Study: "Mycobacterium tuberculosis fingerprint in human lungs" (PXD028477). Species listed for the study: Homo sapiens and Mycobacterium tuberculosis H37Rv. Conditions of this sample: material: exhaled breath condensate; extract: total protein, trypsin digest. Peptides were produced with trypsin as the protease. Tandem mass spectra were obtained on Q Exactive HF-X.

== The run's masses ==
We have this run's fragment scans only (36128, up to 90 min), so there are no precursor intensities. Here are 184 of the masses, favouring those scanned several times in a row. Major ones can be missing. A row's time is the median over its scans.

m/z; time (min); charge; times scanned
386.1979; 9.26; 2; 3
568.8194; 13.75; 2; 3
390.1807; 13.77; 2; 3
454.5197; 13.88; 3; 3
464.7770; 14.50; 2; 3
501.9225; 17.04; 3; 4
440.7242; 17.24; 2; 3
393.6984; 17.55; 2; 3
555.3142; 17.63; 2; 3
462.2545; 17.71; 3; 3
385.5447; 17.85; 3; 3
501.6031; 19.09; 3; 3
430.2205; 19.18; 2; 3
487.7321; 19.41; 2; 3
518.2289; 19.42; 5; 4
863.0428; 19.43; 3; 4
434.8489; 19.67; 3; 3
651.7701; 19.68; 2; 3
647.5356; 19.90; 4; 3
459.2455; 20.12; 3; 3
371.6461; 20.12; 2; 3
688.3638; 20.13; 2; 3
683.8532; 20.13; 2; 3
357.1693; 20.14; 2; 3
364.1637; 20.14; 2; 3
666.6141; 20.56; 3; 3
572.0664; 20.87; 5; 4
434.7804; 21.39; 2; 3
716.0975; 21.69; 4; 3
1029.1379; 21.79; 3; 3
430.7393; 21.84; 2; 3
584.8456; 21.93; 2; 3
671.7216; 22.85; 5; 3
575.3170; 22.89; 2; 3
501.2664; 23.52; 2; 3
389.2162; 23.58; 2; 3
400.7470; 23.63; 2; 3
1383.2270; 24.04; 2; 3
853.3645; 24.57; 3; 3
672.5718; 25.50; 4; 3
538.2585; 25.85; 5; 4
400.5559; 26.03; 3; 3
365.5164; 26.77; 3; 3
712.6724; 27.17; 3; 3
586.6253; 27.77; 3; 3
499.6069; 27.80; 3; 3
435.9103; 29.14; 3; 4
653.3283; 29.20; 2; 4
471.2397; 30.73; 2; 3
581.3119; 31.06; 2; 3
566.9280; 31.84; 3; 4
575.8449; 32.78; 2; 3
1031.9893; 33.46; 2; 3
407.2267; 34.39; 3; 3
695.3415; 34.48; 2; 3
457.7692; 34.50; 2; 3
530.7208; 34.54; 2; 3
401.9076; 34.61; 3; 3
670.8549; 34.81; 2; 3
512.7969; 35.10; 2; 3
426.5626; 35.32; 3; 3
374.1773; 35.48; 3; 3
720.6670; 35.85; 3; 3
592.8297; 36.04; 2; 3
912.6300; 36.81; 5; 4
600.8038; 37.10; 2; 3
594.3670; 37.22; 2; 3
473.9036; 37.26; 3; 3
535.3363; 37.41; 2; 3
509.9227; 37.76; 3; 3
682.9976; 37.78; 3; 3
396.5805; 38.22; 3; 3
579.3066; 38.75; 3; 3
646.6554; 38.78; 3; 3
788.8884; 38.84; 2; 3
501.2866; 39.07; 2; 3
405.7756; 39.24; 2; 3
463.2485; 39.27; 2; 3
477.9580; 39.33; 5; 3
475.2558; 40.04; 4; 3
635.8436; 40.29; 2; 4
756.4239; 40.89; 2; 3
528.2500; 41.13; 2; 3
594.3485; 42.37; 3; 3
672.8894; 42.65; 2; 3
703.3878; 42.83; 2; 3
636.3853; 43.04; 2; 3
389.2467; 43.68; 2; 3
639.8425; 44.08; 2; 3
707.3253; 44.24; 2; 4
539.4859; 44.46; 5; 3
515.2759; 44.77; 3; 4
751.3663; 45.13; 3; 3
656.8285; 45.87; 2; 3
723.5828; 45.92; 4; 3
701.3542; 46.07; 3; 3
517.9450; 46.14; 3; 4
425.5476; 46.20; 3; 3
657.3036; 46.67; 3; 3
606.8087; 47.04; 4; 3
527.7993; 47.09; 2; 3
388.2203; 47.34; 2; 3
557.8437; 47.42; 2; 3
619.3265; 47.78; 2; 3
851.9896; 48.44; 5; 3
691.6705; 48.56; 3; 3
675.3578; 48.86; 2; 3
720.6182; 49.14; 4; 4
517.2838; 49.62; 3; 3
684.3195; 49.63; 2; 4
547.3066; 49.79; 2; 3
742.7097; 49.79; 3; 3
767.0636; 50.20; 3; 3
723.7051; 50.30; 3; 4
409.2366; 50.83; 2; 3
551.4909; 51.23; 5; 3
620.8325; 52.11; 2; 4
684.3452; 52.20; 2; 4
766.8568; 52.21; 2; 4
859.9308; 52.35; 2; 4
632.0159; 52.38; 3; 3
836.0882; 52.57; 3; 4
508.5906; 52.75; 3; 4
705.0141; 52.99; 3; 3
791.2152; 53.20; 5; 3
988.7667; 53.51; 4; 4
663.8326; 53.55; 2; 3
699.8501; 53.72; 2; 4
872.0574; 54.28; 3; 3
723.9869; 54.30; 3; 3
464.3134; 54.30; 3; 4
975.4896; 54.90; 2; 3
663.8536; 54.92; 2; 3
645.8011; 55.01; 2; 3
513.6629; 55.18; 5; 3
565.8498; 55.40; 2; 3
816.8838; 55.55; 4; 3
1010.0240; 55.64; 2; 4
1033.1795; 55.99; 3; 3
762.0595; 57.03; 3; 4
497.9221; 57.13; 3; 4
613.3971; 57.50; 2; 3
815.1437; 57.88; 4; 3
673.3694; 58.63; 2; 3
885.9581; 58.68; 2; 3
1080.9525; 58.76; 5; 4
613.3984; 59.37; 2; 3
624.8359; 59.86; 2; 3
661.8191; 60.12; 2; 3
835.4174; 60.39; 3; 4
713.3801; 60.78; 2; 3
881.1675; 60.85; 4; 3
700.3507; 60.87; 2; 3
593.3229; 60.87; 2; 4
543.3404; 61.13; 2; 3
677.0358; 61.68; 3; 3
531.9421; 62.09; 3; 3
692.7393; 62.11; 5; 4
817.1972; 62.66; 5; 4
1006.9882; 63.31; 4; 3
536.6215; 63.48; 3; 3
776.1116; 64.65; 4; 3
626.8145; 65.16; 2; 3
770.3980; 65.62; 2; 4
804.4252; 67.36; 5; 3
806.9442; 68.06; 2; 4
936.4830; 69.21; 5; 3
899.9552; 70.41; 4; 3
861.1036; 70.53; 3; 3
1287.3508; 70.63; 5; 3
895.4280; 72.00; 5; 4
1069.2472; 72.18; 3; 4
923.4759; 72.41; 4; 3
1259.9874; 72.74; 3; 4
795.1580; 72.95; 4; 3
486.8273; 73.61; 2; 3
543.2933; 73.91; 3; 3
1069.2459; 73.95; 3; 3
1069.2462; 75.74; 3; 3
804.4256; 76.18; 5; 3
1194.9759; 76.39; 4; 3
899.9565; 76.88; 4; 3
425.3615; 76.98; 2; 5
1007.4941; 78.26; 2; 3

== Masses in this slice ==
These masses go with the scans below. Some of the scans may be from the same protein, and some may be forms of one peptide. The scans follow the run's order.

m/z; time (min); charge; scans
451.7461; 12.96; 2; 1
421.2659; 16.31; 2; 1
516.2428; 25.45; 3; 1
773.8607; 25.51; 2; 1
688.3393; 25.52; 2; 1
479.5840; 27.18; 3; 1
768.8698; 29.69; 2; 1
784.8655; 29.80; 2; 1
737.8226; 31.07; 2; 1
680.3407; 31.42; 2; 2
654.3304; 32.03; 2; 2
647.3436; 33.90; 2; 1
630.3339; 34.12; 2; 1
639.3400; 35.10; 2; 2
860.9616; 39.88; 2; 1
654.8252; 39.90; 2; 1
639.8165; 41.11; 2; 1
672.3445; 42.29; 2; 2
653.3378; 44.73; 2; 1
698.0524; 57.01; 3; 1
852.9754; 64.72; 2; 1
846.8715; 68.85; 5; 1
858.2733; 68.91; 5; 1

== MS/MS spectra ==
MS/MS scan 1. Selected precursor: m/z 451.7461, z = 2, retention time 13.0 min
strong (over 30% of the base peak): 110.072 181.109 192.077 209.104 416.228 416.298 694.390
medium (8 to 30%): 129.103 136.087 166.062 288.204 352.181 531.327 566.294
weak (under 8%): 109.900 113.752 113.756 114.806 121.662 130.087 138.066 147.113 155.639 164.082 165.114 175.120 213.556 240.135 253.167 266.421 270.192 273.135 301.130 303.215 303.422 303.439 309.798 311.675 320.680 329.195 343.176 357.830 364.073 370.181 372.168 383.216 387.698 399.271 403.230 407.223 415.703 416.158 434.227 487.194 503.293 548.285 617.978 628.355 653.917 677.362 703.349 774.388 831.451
Interpretation: HAYDKLR - near certain
Marked peaks: 110.072 H immonium; 175.120 y_1; 181.109 a_2; 209.104 b_2; 270.192 y_2-H2O; 288.204 y_2; 372.168 b_3; 383.216 y_6^2; 399.271 y_3-NH3; 416.298 y_3; 487.194 b_4; 531.327 y_4; 677.362 y_5-NH3; 694.390 y_5

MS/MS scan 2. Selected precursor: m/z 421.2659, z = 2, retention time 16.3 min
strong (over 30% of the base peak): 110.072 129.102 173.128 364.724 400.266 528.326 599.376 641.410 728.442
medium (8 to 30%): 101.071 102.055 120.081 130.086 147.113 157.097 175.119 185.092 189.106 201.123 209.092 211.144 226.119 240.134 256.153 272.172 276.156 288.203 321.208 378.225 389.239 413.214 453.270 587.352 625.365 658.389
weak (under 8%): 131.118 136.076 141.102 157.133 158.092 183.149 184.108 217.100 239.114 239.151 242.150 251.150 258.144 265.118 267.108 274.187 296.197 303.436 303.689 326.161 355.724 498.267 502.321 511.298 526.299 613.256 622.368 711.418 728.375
Interpretation: LSLQKPR - near certain
Marked peaks: 101.071 Q immonium; 158.092 y_1-NH3; 173.128 a_2; 175.119 y_1; 201.123 b_2; 242.150 LQ internal; 256.153 y_4-NH3^2; 272.172 y_2; 296.197 b_3-H2O; 321.208 y_5^2; 364.724 y_6^2; 400.266 y_3; 511.298 y_4-NH3; 528.326 y_4; 641.410 y_5; 711.418 y_6-NH3; 728.442 y_6

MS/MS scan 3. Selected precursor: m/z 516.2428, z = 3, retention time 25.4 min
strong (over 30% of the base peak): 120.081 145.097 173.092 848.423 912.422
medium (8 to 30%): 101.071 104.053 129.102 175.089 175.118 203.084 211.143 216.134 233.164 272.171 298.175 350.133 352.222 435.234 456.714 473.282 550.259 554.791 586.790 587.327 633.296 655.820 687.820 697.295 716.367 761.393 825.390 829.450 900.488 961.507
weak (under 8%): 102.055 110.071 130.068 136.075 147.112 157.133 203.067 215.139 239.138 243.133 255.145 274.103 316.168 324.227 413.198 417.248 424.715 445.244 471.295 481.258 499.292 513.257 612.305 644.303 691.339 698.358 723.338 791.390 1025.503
Interpretation: TASDFISKM[+15.9949]DYPR - near certain
Marked peaks: 104.053 M immonium; 120.081 F immonium; 136.075 Y immonium; 145.097 a_2; 173.092 b_2; 175.118 y_1; 203.067 SD internal; 216.134 SK internal; 255.145 y_2-NH3; 272.171 y_2; 274.103 ASD internal; 350.133 SDF internal; 413.198 y_6^2; 424.715 y_7-CH4SO^2; 435.234 y_3; 456.714 y_7^2; 481.258 y_8-CH4SO^2; 513.257 y_8^2; 550.259 y_4; 554.791 y_9-CH4SO^2; 586.790 y_9^2; 612.305 y_10-CH4SO^2; 633.296 y_5-CH4SO; 644.303 y_10^2; 655.820 y_11-CH4SO^2; 687.820 y_11^2; 691.339 y_12-CH4SO^2; 697.295 y_5; 723.338 y_12^2; 761.393 y_6-CH4SO; 825.390 y_6; 848.423 y_7-CH4SO; 912.422 y_7; 961.507 y_8-CH4SO; 1025.503 y_8
Likely interfering peptide: MALENGGLAR/2 at m/z 516.27, with 203.084 b_2; 316.168 b_3; 473.282 y_5; 587.327 y_6; 716.367 y_7; 829.450 y_8; 900.488 y_9

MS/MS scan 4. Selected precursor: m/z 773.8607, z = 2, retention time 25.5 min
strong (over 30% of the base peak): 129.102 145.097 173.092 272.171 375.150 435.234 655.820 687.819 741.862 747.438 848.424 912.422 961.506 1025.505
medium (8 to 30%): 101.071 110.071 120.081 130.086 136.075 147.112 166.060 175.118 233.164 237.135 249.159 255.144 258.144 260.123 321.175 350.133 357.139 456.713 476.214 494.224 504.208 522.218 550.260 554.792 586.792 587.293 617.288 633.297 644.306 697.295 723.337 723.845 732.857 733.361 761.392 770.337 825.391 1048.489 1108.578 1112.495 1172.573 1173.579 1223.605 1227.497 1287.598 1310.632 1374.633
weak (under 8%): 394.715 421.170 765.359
Same neutral mass as scan 3, at another charge and at about the same time. Recurring here: that scan's y_6, y_7, y_7^2, y_8, y_9^2, y_10^2, y_11^2 and y_12^2.
Interpretation: TASDFISKM[+15.9949]DYPR - near certain
Marked peaks: 120.081 F immonium; 136.075 Y immonium; 145.097 a_2; 173.092 b_2; 175.118 y_1; 255.144 y_2-NH3; 260.123 b_3; 272.171 y_2; 350.133 SDF internal; 357.139 b_4-H2O; 375.150 b_4; 421.170 ASDF internal; 435.234 y_3; 456.713 y_7^2; 494.224 a_5; 504.208 b_5-H2O; 522.218 b_5; 550.260 y_4; 554.792 y_9-CH4SO^2; 586.792 y_9^2; 587.293 y_9^2 isotope; 617.288 b_6-H2O; 633.297 y_5-CH4SO; 644.306 y_10^2; 655.820 y_11-CH4SO^2; 687.819 y_11^2; 697.295 y_5; 723.337 y_12^2; 723.845 y_12^2 isotope; 741.862 precursor-CH4SO^2; 761.392 y_6-CH4SO; 825.391 y_6; 848.424 y_7-CH4SO; 912.422 y_7; 961.506 y_8-CH4SO; 1025.505 y_8; 1048.489 b_10-CH4SO; 1108.578 y_9-CH4SO; 1112.495 b_10; 1172.573 y_9; 1173.579 y_9 isotope; 1223.605 y_10-CH4SO; 1287.598 y_10; 1310.632 y_11-CH4SO; 1374.633 y_11

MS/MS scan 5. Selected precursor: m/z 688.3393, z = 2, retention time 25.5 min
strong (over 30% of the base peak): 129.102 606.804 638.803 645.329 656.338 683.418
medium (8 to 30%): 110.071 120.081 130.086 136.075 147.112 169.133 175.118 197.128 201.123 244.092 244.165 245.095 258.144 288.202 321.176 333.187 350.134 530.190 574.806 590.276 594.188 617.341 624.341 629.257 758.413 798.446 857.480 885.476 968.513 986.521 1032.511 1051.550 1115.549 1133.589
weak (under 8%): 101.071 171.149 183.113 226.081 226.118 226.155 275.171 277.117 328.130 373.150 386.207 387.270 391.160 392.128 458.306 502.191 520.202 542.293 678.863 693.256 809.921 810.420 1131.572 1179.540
Interpretation: VPM[+15.9949]M[+15.9949]SDPQAVLR - near certain
Marked peaks: 101.071 Q immonium; 169.133 a_2; 175.118 y_1; 197.128 b_2; 288.202 y_2; 387.270 y_3; 392.128 PM[+15.9949]M[+15.9949] internal; 458.306 y_4; 590.276 y_10^2; 594.188 PM[+15.9949]M[+15.9949]SD internal; 606.804 y_11-CH4SO^2; 629.257 b_6-CH4SO; 638.803 y_11^2; 656.338 precursor-CH4SO^2; 683.418 y_6; 693.256 b_6; 798.446 y_7; 885.476 y_8; 968.513 y_9-CH4SO; 1032.511 y_9; 1115.549 y_10-CH4SO; 1179.540 y_10

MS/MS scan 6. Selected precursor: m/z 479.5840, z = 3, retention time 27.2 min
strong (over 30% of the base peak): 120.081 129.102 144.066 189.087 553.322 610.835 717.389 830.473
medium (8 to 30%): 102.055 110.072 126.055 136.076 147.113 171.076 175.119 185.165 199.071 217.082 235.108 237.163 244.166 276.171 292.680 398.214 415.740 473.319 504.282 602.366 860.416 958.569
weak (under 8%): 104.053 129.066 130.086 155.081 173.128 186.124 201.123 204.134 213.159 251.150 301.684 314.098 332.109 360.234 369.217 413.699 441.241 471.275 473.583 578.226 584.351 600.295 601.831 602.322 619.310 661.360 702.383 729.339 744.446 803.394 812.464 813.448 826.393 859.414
Interpretation: DTDFKLN[+0.9840]ELRGK - near certain
Marked peaks: 102.055 E immonium; 120.081 F immonium; 129.102 y_1-H2O; 130.086 y_1-NH3; 147.113 y_1; 186.124 y_2-H2O; 189.087 a_2; 199.071 b_2-H2O; 204.134 y_2; 217.082 b_2; 237.163 y_4^2; 276.171 FK internal; 292.680 y_5-H2O^2; 301.684 y_5^2; 314.098 b_3-H2O; 332.109 b_3; 360.234 y_3; 369.217 y_9^3; 415.740 y_7^2; 441.241 y_11^3; 471.275 y_8-NH3^2; 473.319 y_4; 473.583 precursor-H2O^3; 504.282 DFKL internal; 553.322 y_9^2; 584.351 y_5-H2O; 601.831 y_10-H2O^2; 602.322 y_10-NH3^2; 602.366 y_5; 610.835 y_10^2; 661.360 y_11^2; 717.389 y_6; 812.464 y_7-H2O; 813.448 y_7-NH3; 830.473 y_7; 958.569 y_8

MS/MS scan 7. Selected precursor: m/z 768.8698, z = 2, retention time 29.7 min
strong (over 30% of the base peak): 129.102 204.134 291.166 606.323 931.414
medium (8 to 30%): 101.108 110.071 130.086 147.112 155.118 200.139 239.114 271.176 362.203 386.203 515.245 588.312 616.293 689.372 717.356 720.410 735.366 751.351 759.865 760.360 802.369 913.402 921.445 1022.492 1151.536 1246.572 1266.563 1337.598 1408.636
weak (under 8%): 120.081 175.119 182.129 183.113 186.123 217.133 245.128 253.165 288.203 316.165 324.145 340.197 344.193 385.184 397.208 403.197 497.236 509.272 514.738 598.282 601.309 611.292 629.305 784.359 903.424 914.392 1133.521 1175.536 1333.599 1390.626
Interpretation: KAADETWEPFASGK - near certain
Marked peaks: 101.108 a_1; 120.081 F immonium; 129.102 y_1-H2O; 130.086 y_1-NH3; 147.112 y_1; 182.129 b_2-H2O; 183.113 b_2-NH3; 186.123 y_2-H2O; 200.139 b_2; 204.134 y_2; 217.133 PF-CO internal; 245.128 PF internal; 253.165 b_3-H2O; 271.176 b_3; 291.166 y_3; 316.165 PFA internal; 344.193 y_4-H2O; 362.203 y_4; 386.203 b_4; 403.197 PFAS internal; 497.236 b_5-H2O; 509.272 y_5; 514.738 b_9^2; 515.245 b_5; 588.312 y_6-H2O; 598.282 b_6-H2O; 606.323 y_6; 616.293 b_6; 717.356 y_7-H2O; 735.366 y_7; 759.865 precursor-H2O^2; 760.360 precursor-NH3^2; 784.359 b_7-H2O; 802.369 b_7; 903.424 a_8; 913.402 b_8-H2O; 914.392 b_8-NH3; 921.445 y_8; 931.414 b_8; 1022.492 y_9; 1133.521 y_10-H2O; 1151.536 y_10; 1175.536 b_10; 1246.572 b_11; 1266.563 y_11; 1333.599 b_12; 1337.598 y_12; 1390.626 b_13; 1408.636 y_13

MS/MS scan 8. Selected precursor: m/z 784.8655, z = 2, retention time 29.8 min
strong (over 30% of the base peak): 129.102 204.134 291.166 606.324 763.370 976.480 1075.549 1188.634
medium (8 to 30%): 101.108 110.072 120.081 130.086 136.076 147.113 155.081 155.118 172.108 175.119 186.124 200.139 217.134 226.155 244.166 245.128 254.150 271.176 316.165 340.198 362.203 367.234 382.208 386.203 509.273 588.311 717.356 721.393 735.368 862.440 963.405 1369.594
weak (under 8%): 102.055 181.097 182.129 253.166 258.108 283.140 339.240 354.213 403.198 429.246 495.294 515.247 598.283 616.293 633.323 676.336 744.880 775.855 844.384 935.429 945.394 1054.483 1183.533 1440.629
Against scan 7, the neutral mass is about 31.99 Da heavier. Shared peaks include that scan's b_6, y_1, y_2, y_3, y_4, y_5, y_6 and y_7. Shifted by that mass: that scan's b_8 to 963.405, y_9 to 1054.483, y_10 to 1183.533, y_12 to 1369.594, y_13 to 1440.629.
Interpretation: KAADETW[+31.9898]EPFASGK - very likely
Marked peaks: 101.108 a_1; 102.055 E immonium; 120.081 F immonium; 129.102 y_1-H2O; 130.086 y_1-NH3; 147.113 y_1; 182.129 b_2-H2O; 186.124 y_2-H2O; 200.139 b_2; 204.134 y_2; 217.134 PF-CO internal; 245.128 PF internal; 253.166 b_3-H2O; 254.150 b_3-NH3; 258.108 AAD internal; 271.176 b_3; 291.166 y_3; 316.165 PFA internal; 362.203 y_4; 386.203 b_4; 403.198 PFAS internal; 509.273 y_5; 515.247 b_5; 588.311 y_6-H2O; 598.283 b_6-H2O; 606.324 y_6; 616.293 b_6; 717.356 y_7-H2O; 735.368 y_7; 775.855 precursor-H2O^2; 935.429 y_8-H2O; 945.394 b_8-H2O; 963.405 b_8; 1054.483 y_9; 1183.533 y_10; 1369.594 y_12; 1440.629 y_13

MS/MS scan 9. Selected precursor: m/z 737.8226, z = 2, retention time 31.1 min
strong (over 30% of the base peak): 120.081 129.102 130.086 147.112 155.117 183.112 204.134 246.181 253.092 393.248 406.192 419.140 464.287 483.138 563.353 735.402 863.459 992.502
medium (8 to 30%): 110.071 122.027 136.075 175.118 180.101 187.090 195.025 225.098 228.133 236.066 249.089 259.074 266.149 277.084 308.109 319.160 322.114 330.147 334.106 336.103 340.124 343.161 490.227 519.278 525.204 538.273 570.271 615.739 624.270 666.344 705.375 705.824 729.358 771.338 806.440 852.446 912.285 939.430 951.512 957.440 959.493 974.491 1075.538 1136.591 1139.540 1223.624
Interpretation: C[+119.0041]LM[+15.9949]EGAGDVAFVK - very likely
Marked peaks: 120.081 F immonium; 129.102 y_1-H2O; 130.086 y_1-NH3; 147.112 y_1; 195.025 a_1; 246.181 y_2; 249.089 M[+15.9949]E-CO internal; 259.074 M[+15.9949]E-H2O internal; 277.084 M[+15.9949]E internal; 308.109 a_2; 334.106 M[+15.9949]EG internal; 336.103 b_2; 343.161 AGDV internal; 393.248 y_3; 419.140 b_3-CH4SO; 464.287 y_4; 483.138 b_3; 538.273 y_11-CH4SO^2; 563.353 y_5; 570.271 y_11^2; 705.824 precursor-CH4SO^2; 735.402 y_7; 806.440 y_8; 863.459 y_9; 912.285 b_8; 974.491 y_10-H2O; 992.502 y_10; 1075.538 y_11-CH4SO; 1139.540 y_11

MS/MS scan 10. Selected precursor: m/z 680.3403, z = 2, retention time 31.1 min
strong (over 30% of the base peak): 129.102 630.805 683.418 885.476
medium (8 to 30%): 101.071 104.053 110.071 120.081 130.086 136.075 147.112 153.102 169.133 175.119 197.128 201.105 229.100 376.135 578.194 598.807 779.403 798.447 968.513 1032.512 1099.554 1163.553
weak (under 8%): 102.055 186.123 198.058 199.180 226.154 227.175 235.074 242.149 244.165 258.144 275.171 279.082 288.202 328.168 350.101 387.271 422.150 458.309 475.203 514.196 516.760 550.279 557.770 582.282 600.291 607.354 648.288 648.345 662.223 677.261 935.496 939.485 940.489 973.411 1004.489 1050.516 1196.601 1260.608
Relative to scan 5, the neutral mass is about 16.00 Da lighter. Recurring here: scan 5's y_1, y_2, y_3, y_4, y_6, y_7, y_8 and y_9. Moved by the same mass, divided by the ion's charge: that scan's b_6 to 677.261, y_10 to 1163.553, y_10^2 to 582.282, y_11^2 to 630.805.
Interpretation: VPMM[+15.9949]SDPQAVLR - near certain
Marked peaks: 101.071 Q immonium; 104.053 M immonium; 169.133 a_2; 175.119 y_1; 197.128 b_2; 201.105 PM-CO internal; 229.100 PM internal; 235.074 M[+15.9949]S internal; 279.082 MM[+15.9949] internal; 288.202 y_2; 328.168 b_3; 350.101 M[+15.9949]SD internal; 376.135 PMM[+15.9949] internal; 387.271 y_3; 458.309 y_4; 475.203 b_4; 516.760 y_9^2; 550.279 y_10-CH4SO^2; 578.194 PMM[+15.9949]SD internal; 582.282 y_10^2; 598.807 y_11-CH4SO^2; 630.805 y_11^2; 648.345 precursor-CH4SO^2; 677.261 b_6; 683.418 y_6; 798.447 y_7; 885.476 y_8; 968.513 y_9-CH4SO; 973.411 b_9; 1032.512 y_9; 1099.554 y_10-CH4SO; 1163.553 y_10; 1196.601 y_11-CH4SO; 1260.608 y_11

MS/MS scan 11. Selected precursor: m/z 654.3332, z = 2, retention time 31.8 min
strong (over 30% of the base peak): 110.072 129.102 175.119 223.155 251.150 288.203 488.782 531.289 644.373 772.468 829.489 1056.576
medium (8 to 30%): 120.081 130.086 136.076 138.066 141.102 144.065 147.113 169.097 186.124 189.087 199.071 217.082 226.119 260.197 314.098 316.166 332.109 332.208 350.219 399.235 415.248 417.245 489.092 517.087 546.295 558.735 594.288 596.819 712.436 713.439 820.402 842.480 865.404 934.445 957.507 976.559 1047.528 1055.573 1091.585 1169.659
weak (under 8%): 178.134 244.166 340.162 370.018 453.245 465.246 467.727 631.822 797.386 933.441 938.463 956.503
Against scan 6, the neutral mass is about 129.08 Da lighter. Recurring here: scan 6's b_2 and b_3. Shifted by that mass, divided by the ion's charge: scan 6's y_8 to 829.489 (y_6 here), y_9^2 to 488.782 (y_7^2 here), y_10^2 to 546.295 (y_8^2 here), y_11^2 to 596.819 (y_9^2 here).
Interpretation: DTDFK[+57.0215]LNELR - likely
Marked peaks: 120.081 F immonium; 175.119 y_1; 189.087 a_2; 199.071 b_2-H2O; 217.082 b_2; 288.203 y_2; 314.098 b_3-H2O; 332.109 b_3; 399.235 y_3-H2O; 415.248 y_6^2; 417.245 y_3; 488.782 y_7^2; 531.289 y_4; 546.295 y_8^2; 596.819 y_9^2; 644.373 y_5; 829.489 y_6; 976.559 y_7; 1091.585 y_8

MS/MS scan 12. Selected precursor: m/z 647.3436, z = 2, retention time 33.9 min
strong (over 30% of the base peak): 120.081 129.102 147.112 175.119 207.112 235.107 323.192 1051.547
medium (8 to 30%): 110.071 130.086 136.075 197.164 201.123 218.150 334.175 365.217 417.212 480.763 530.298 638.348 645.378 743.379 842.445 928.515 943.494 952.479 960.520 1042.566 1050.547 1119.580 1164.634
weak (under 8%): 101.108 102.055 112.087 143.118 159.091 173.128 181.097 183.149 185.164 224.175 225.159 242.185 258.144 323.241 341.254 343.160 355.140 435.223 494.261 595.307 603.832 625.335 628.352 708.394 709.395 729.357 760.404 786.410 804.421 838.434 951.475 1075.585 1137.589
Interpretation: SFVTVDSNLRR - very likely
Marked peaks: 112.087 R-NH3 immonium; 120.081 F immonium; 173.128 VT-CO internal; 175.119 y_1; 201.123 VT internal; 207.112 a_2; 235.107 b_2; 323.192 y_5^2; 334.175 b_3; 417.212 b_4-H2O; 435.223 b_4; 480.763 y_8^2; 530.298 y_9^2; 603.832 y_10^2; 628.352 y_5-NH3; 638.348 precursor-H2O^2; 645.378 y_5; 743.379 y_6-NH3; 760.404 y_6; 842.445 y_7-NH3; 943.494 y_8-NH3; 960.520 y_8; 1042.566 y_9-NH3; 1119.580 b_10

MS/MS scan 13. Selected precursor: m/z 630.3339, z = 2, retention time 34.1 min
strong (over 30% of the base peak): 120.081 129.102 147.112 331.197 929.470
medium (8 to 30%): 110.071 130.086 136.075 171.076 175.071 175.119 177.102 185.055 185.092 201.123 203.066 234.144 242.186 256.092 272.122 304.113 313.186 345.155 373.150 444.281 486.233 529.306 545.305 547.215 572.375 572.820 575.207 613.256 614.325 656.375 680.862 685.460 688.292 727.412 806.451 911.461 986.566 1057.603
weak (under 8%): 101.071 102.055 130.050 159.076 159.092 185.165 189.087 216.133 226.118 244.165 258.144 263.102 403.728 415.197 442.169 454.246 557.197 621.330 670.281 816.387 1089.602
Interpretation: DSAD[-18.0106]GFLKIPSK - very likely
Marked peaks: 120.081 F immonium; 129.102 y_1-H2O; 130.086 y_1-NH3; 147.112 y_1; 159.076 SA internal; 175.071 a_2; 185.055 b_2-H2O; 185.092 PS internal; 203.066 b_2; 216.133 y_2-H2O; 234.144 y_2; 242.186 LK internal; 256.092 b_3-H2O; 313.186 y_3-H2O; 331.197 y_3; 373.150 AD[-18.0106]GF internal; 415.197 D[-18.0106]GFL internal; 444.281 y_4; 529.306 y_10^2; 547.215 a_6; 557.197 b_6-H2O; 572.375 y_5; 572.820 y_11^2; 575.207 b_6; 621.330 precursor-H2O^2; 670.281 b_7-H2O; 685.460 y_6; 688.292 b_7; 816.387 b_8; 911.461 b_9-H2O; 929.470 b_9; 986.566 y_9; 1057.603 y_10

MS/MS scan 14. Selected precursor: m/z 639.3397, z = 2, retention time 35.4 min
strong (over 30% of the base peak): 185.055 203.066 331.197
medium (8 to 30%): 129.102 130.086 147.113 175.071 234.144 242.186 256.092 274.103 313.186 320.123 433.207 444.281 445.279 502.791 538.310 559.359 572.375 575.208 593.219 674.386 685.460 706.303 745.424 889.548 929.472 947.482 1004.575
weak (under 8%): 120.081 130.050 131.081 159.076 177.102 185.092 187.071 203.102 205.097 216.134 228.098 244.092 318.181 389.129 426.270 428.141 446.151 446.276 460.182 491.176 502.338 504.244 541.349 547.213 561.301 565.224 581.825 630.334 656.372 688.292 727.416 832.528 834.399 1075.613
Against scan 13, this peptide measures about 18.01 Da heavier. The peaks in common include scan 13's b_2, y_1, y_2, y_3, y_4, y_5 and y_6. Moved by the same mass: scan 13's b_6 to 593.219, b_7 to 706.303, b_8 to 834.399, b_9 to 947.482, y_9 to 1004.575.
Interpretation: DSADGFLKIPSK - near certain
Marked peaks: 120.081 F immonium; 129.102 y_1-H2O; 130.086 y_1-NH3; 131.081 SA-CO internal; 147.113 y_1; 159.076 SA internal; 175.071 a_2; 177.102 GF-CO internal; 185.055 b_2-H2O; 185.092 PS internal; 187.071 AD internal; 203.066 b_2; 205.097 GF internal; 216.134 y_2-H2O; 234.144 y_2; 242.186 LK internal; 244.092 ADG internal; 256.092 b_3-H2O; 274.103 b_3; 313.186 y_3-H2O; 318.181 GFL internal; 320.123 DGF internal; 331.197 y_3; 389.129 b_4; 426.270 y_4-H2O; 428.141 b_5-H2O; 433.207 DGFL internal; 444.281 y_4; 445.279 y_8^2; 446.151 b_5; 446.276 GFLK internal; 502.338 FLKI internal; 502.791 y_9^2; 538.310 y_10^2; 565.224 a_6; 572.375 y_5; 575.208 b_6-H2O; 581.825 y_11^2; 593.219 b_6; 630.334 precursor-H2O^2; 685.460 y_6; 688.292 b_7-H2O; 706.303 b_7; 832.528 y_7; 834.399 b_8; 889.548 y_8; 929.472 b_9-H2O; 947.482 b_9; 1004.575 y_9; 1075.613 y_10

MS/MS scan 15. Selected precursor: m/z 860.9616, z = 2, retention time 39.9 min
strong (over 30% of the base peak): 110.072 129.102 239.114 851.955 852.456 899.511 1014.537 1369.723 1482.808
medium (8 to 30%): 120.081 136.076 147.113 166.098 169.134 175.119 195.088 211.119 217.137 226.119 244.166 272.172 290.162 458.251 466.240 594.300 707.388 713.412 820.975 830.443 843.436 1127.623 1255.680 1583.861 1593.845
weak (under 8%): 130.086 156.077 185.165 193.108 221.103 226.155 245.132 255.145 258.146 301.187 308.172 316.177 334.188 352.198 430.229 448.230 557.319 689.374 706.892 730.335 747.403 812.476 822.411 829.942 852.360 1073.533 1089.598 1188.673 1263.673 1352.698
Interpretation: HTLNQIDSVK[+27.9949]VWPR - very likely
Marked peaks: 110.072 H immonium; 175.119 y_1; 211.119 a_2; 221.103 b_2-H2O; 239.114 b_2; 255.145 y_2-NH3; 272.172 y_2; 334.188 b_3-H2O; 352.198 b_3; 448.230 b_4-H2O; 458.251 y_3; 466.240 b_4; 557.319 y_4; 594.300 b_5; 689.374 b_6-H2O; 707.388 b_6; 713.412 y_5; 812.476 y_6; 822.411 b_7; 851.955 precursor-H2O^2; 852.456 precursor-H2O^2 isotope; 899.511 y_7; 1014.537 y_8; 1127.623 y_9; 1255.680 y_10; 1263.673 b_11; 1352.698 y_11-NH3; 1369.723 y_11; 1482.808 y_12; 1583.861 y_13

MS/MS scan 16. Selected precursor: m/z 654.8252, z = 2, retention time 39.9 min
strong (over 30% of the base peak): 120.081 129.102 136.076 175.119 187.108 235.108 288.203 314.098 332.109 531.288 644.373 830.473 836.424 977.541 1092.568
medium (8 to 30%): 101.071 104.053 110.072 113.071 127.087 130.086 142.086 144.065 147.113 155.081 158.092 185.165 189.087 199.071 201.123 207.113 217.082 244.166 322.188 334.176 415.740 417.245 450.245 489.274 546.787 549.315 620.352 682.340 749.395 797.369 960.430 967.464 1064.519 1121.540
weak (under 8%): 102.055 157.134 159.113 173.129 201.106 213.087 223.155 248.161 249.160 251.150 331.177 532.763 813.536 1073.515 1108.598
Relative to scan 6, this peptide measures about 128.09 Da lighter. The peaks in common include scan 6's b_2 and b_3. Shifted by that mass, divided by the ion's charge: scan 6's y_8 to 830.473 (y_6 here), y_9^2 to 489.274 (y_7^2 here), y_10^2 to 546.787 (y_8^2 here).
Interpretation: DTDFK[+58.0055]LNELR - likely
Marked peaks: 102.055 E immonium; 120.081 F immonium; 158.092 y_1-NH3; 175.119 y_1; 189.087 a_2; 199.071 b_2-H2O; 217.082 b_2; 288.203 y_2; 314.098 b_3-H2O; 332.109 b_3; 334.176 FK[+58.0055] internal; 415.740 y_6^2; 417.245 y_3; 489.274 y_7^2; 531.288 y_4; 546.787 y_8^2; 644.373 y_5; 830.473 y_6; 977.541 y_7; 1092.568 y_8

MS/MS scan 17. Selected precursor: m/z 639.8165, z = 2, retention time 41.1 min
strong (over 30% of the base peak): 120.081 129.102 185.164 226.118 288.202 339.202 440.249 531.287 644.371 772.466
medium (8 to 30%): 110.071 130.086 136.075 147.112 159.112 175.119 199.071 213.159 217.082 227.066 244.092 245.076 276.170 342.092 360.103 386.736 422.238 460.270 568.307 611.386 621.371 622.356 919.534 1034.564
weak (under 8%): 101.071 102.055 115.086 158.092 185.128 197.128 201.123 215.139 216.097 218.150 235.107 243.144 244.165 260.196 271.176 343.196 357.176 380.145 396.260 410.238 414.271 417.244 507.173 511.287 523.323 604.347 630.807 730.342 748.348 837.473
Interpretation: [+27.9949]-DTDFKLNELR - very likely
Marked peaks: 102.055 E immonium; 120.081 F immonium; 158.092 y_1-NH3; 175.119 y_1; 216.097 NE-CO internal; 217.082 a_2; 227.066 b_2-H2O; 244.092 NE internal; 245.076 b_2; 271.176 y_2-NH3; 276.170 FK internal; 288.202 y_2; 342.092 b_3-H2O; 357.176 LNE internal; 360.103 b_3; 386.736 y_6^2; 417.244 y_3; 460.270 y_7^2; 507.173 b_4; 531.287 y_4; 568.307 y_9^2; 630.807 precursor-H2O^2; 644.371 y_5; 730.342 b_6-H2O; 748.348 b_6; 772.466 y_6; 919.534 y_7; 1034.564 y_8

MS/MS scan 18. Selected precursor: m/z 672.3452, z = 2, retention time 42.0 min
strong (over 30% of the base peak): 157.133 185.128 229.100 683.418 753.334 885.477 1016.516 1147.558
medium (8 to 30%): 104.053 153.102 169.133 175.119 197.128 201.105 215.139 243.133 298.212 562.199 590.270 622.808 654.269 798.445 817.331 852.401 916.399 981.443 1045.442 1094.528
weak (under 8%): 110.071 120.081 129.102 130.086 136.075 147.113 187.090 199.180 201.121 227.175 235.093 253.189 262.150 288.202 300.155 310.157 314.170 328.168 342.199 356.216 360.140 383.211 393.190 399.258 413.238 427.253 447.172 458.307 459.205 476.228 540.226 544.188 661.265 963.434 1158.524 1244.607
Compared with scan 10, this peptide measures about 15.99 Da lighter. Shared peaks include that scan's b_2, b_3, y_1, y_2, y_4, y_6, y_7 and y_8. Moved by the same mass: that scan's b_4 to 459.205, b_6 to 661.265, y_9 to 1016.516, y_10 to 1147.558, y_11 to 1244.607.
Interpretation: VPMMSDPQAVLR - near certain
Marked peaks: 104.053 M immonium; 169.133 a_2; 175.119 y_1; 197.128 b_2; 201.105 PM-CO internal; 229.100 PM internal; 288.202 y_2; 310.157 b_3-H2O; 328.168 b_3; 360.140 PMM internal; 447.172 PMMS internal; 458.307 y_4; 459.205 b_4; 562.199 PMMSD internal; 622.808 y_11^2; 661.265 b_6; 683.418 y_6; 798.445 y_7; 885.477 y_8; 1016.516 y_9; 1147.558 y_10; 1244.607 y_11

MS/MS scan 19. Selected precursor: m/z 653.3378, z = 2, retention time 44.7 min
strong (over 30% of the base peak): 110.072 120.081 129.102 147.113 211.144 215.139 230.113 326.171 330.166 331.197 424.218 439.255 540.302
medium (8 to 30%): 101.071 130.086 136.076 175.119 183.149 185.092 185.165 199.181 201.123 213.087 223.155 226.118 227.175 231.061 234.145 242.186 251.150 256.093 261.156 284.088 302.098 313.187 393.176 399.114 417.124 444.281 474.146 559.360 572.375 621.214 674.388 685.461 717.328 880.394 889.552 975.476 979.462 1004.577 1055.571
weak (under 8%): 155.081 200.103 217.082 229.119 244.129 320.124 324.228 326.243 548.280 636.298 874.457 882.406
Compared with scan 14, this peptide measures about 28.00 Da heavier. Shared peaks include scan 14's y_1, y_2, y_3, y_4, y_5, y_6, y_8 and y_9. Moved by the same mass: scan 14's b_2 to 231.061, b_3 to 302.098, b_4 to 417.124, b_5 to 474.146, b_6 to 621.214.
Interpretation: [+27.9949]-DSADGFLKIPSK - toss-up; alternatively DS[+27.9949]ADGFLKIPSK - long shot
Marked peaks for the first candidate: 120.081 F immonium; 129.102 y_1-H2O; 130.086 y_1-NH3; 147.113 y_1; 231.061 b_2; 234.145 y_2; 284.088 b_3-H2O; 302.098 b_3; 313.187 y_3-H2O; 320.124 DGF internal; 331.197 y_3; 399.114 b_4-H2O; 417.124 b_4; 444.281 y_4; 474.146 b_5; 572.375 y_5; 621.214 b_6; 685.461 y_6; 889.552 y_8; 975.476 b_9; 1004.577 y_9

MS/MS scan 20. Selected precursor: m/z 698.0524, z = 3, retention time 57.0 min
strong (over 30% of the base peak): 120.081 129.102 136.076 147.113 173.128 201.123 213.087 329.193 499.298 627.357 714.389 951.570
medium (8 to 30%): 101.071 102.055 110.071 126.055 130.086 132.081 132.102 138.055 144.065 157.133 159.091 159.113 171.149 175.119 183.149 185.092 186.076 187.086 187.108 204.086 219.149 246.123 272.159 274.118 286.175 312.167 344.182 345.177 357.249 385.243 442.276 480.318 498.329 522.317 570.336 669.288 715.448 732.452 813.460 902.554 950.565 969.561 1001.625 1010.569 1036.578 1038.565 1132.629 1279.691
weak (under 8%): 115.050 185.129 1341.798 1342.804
Interpretation: TVAILLKDDYFVSGAGLPGR - near certain
Marked peaks: 120.081 F immonium; 136.076 Y immonium; 157.133 AI-CO internal; 159.113 VS-CO internal; 173.128 a_2; 175.119 y_1; 185.129 AI internal; 187.108 VS internal; 201.123 b_2; 272.159 b_3; 312.167 y_3-NH3; 329.193 y_3; 357.249 a_4; 385.243 b_4; 442.276 y_4; 480.318 b_5-H2O; 498.329 b_5; 499.298 y_5; 570.336 y_6; 627.357 y_7; 714.389 y_8; 813.460 y_9; 969.561 b_9; 1132.629 b_10; 1279.691 b_11

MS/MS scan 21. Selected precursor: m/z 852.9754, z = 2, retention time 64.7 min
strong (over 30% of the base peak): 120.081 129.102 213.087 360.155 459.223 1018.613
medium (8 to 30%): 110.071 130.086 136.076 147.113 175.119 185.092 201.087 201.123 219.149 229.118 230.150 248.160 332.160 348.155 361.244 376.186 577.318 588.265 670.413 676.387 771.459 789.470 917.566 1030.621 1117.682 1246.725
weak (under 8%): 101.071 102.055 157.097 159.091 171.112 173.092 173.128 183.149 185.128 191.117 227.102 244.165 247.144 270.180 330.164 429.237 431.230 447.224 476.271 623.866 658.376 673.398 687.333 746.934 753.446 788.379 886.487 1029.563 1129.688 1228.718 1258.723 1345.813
Interpretation: unknown

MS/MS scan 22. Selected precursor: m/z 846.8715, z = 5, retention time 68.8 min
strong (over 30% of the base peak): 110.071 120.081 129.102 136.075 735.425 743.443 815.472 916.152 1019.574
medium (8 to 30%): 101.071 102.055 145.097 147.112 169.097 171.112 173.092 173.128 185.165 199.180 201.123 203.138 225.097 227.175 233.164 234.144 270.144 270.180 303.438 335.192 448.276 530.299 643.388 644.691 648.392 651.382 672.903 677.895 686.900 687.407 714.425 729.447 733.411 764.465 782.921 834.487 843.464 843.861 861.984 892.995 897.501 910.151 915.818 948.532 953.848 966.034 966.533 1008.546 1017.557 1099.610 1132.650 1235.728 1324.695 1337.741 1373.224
Interpretation: LLSHSLLVTLASHLPSDFTPAVHASLDKFLANVSTVLTSK - near certain
Marked peaks: 110.071 H immonium; 120.081 F immonium; 129.102 y_1-H2O; 147.112 y_1; 169.097 PA internal; 171.112 AV internal; 173.128 LS-CO internal; 199.180 a_2; 201.123 LS internal; 225.097 SH internal; 227.175 b_2; 234.144 y_2; 270.144 TPA internal; 335.192 y_3; 448.276 y_4; 644.691 b_18^3; 648.392 y_6; 651.382 b_6; 677.895 b_13-H2O^2; 686.900 b_13^2; 687.407 b_13^2 isotope; 733.411 y_21^3; 735.425 y_7; 743.443 b_14^2; 764.465 b_7; 834.487 y_8; 843.464 precursor-NH3^5; 861.984 y_16^2; 892.995 b_17^2; 897.501 y_17^2; 915.818 y_26^3; 916.152 y_26^3 isotope; 948.532 y_9; 966.034 y_18^2; 966.533 b_18^2; 1019.574 y_10; 1099.610 y_21^2; 1132.650 y_11; 1235.728 b_12; 1324.695 y_25^2; 1373.224 y_26^2

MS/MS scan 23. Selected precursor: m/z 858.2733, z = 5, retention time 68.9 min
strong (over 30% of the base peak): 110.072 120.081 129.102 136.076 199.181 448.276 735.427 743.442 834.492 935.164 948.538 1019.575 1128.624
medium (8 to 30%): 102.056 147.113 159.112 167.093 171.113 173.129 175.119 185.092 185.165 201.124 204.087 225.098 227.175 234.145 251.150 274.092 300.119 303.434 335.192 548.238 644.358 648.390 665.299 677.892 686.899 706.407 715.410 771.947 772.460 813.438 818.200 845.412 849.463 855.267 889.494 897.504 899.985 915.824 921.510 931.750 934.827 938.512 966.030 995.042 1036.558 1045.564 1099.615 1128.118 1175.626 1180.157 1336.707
Interpretation: LLSH[+57.0215]SLLVTLASHLPSDFTPAVHASLDKFLANVSTVLTSK - long shot; alternatively LLSHSLLVTLASH[+57.0215]LPSDFTPAVHASLDKFLANVSTVLTSK - long shot
Marked peaks for the first candidate: 110.072 H immonium; 120.081 F immonium; 129.102 y_1-H2O; 147.113 y_1; 171.113 AV internal; 173.129 LS-CO internal; 185.092 PS internal; 199.181 a_2; 201.124 LS internal; 225.098 SH internal; 227.175 b_2; 234.145 y_2; 251.150 HL internal; 300.119 PSD internal; 335.192 y_3; 448.276 y_4; 548.238 PSDFT internal; 644.358 y_18^3; 648.390 y_6; 706.407 b_13-H2O^2; 715.410 b_13^2; 735.427 y_7; 771.947 b_14^2; 834.492 y_8; 897.504 y_17^2; 915.824 y_26^3; 921.510 b_17^2; 948.538 y_9; 966.030 y_18^2; 995.042 b_18^2; 1019.575 y_10; 1036.558 b_19-H2O^2; 1045.564 b_19^2; 1099.615 y_21^2

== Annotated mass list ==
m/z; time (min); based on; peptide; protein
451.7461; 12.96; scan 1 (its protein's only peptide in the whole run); HAYDKLR; IFT122 (rests on one peptide)
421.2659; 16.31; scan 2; LSLQKPR; -
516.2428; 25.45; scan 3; TASDFISKM[+15.9949]DYPR; -
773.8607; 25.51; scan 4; TASDFISKM[+15.9949]DYPR; -
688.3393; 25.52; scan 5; VPM[+15.9949]M[+15.9949]SDPQAVLR; -
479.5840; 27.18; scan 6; DTDFKLN[+0.9840]ELRGK; -
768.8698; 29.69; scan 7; KAADETWEPFASGK; -
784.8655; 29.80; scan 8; KAADETW[+31.9898]EPFASGK; -
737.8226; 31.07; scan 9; C[+119.0041]LM[+15.9949]EGAGDVAFVK; -
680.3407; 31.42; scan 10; VPMM[+15.9949]SDPQAVLR; -
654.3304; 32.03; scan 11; DTDFK[+57.0215]LNELR (uncertain); -
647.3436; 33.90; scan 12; SFVTVDSNLRR; -
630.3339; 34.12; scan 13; DSAD[-18.0106]GFLKIPSK; -
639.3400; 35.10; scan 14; DSADGFLKIPSK; -
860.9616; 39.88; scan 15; HTLNQIDSVK[+27.9949]VWPR; -
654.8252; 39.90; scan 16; DTDFK[+58.0055]LNELR (uncertain); -
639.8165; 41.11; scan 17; [+27.9949]-DTDFKLNELR; -
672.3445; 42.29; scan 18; VPMMSDPQAVLR; -
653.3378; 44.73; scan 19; [+27.9949]-DSADGFLKIPSK (site uncertain); -
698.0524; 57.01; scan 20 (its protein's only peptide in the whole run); TVAILLKDDYFVSGAGLPGR; PTPRG (rests on one peptide)
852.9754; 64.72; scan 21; unlabelled; -
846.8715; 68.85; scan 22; LLSHSLLVTLASHLPSDFTPAVHASLDKFLANVSTVLTSK; -
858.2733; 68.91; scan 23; LLSH[+57.0215]SLLVTLASHLPSDFTPAVHASLDKFLANVSTVLTSK (only a guess); -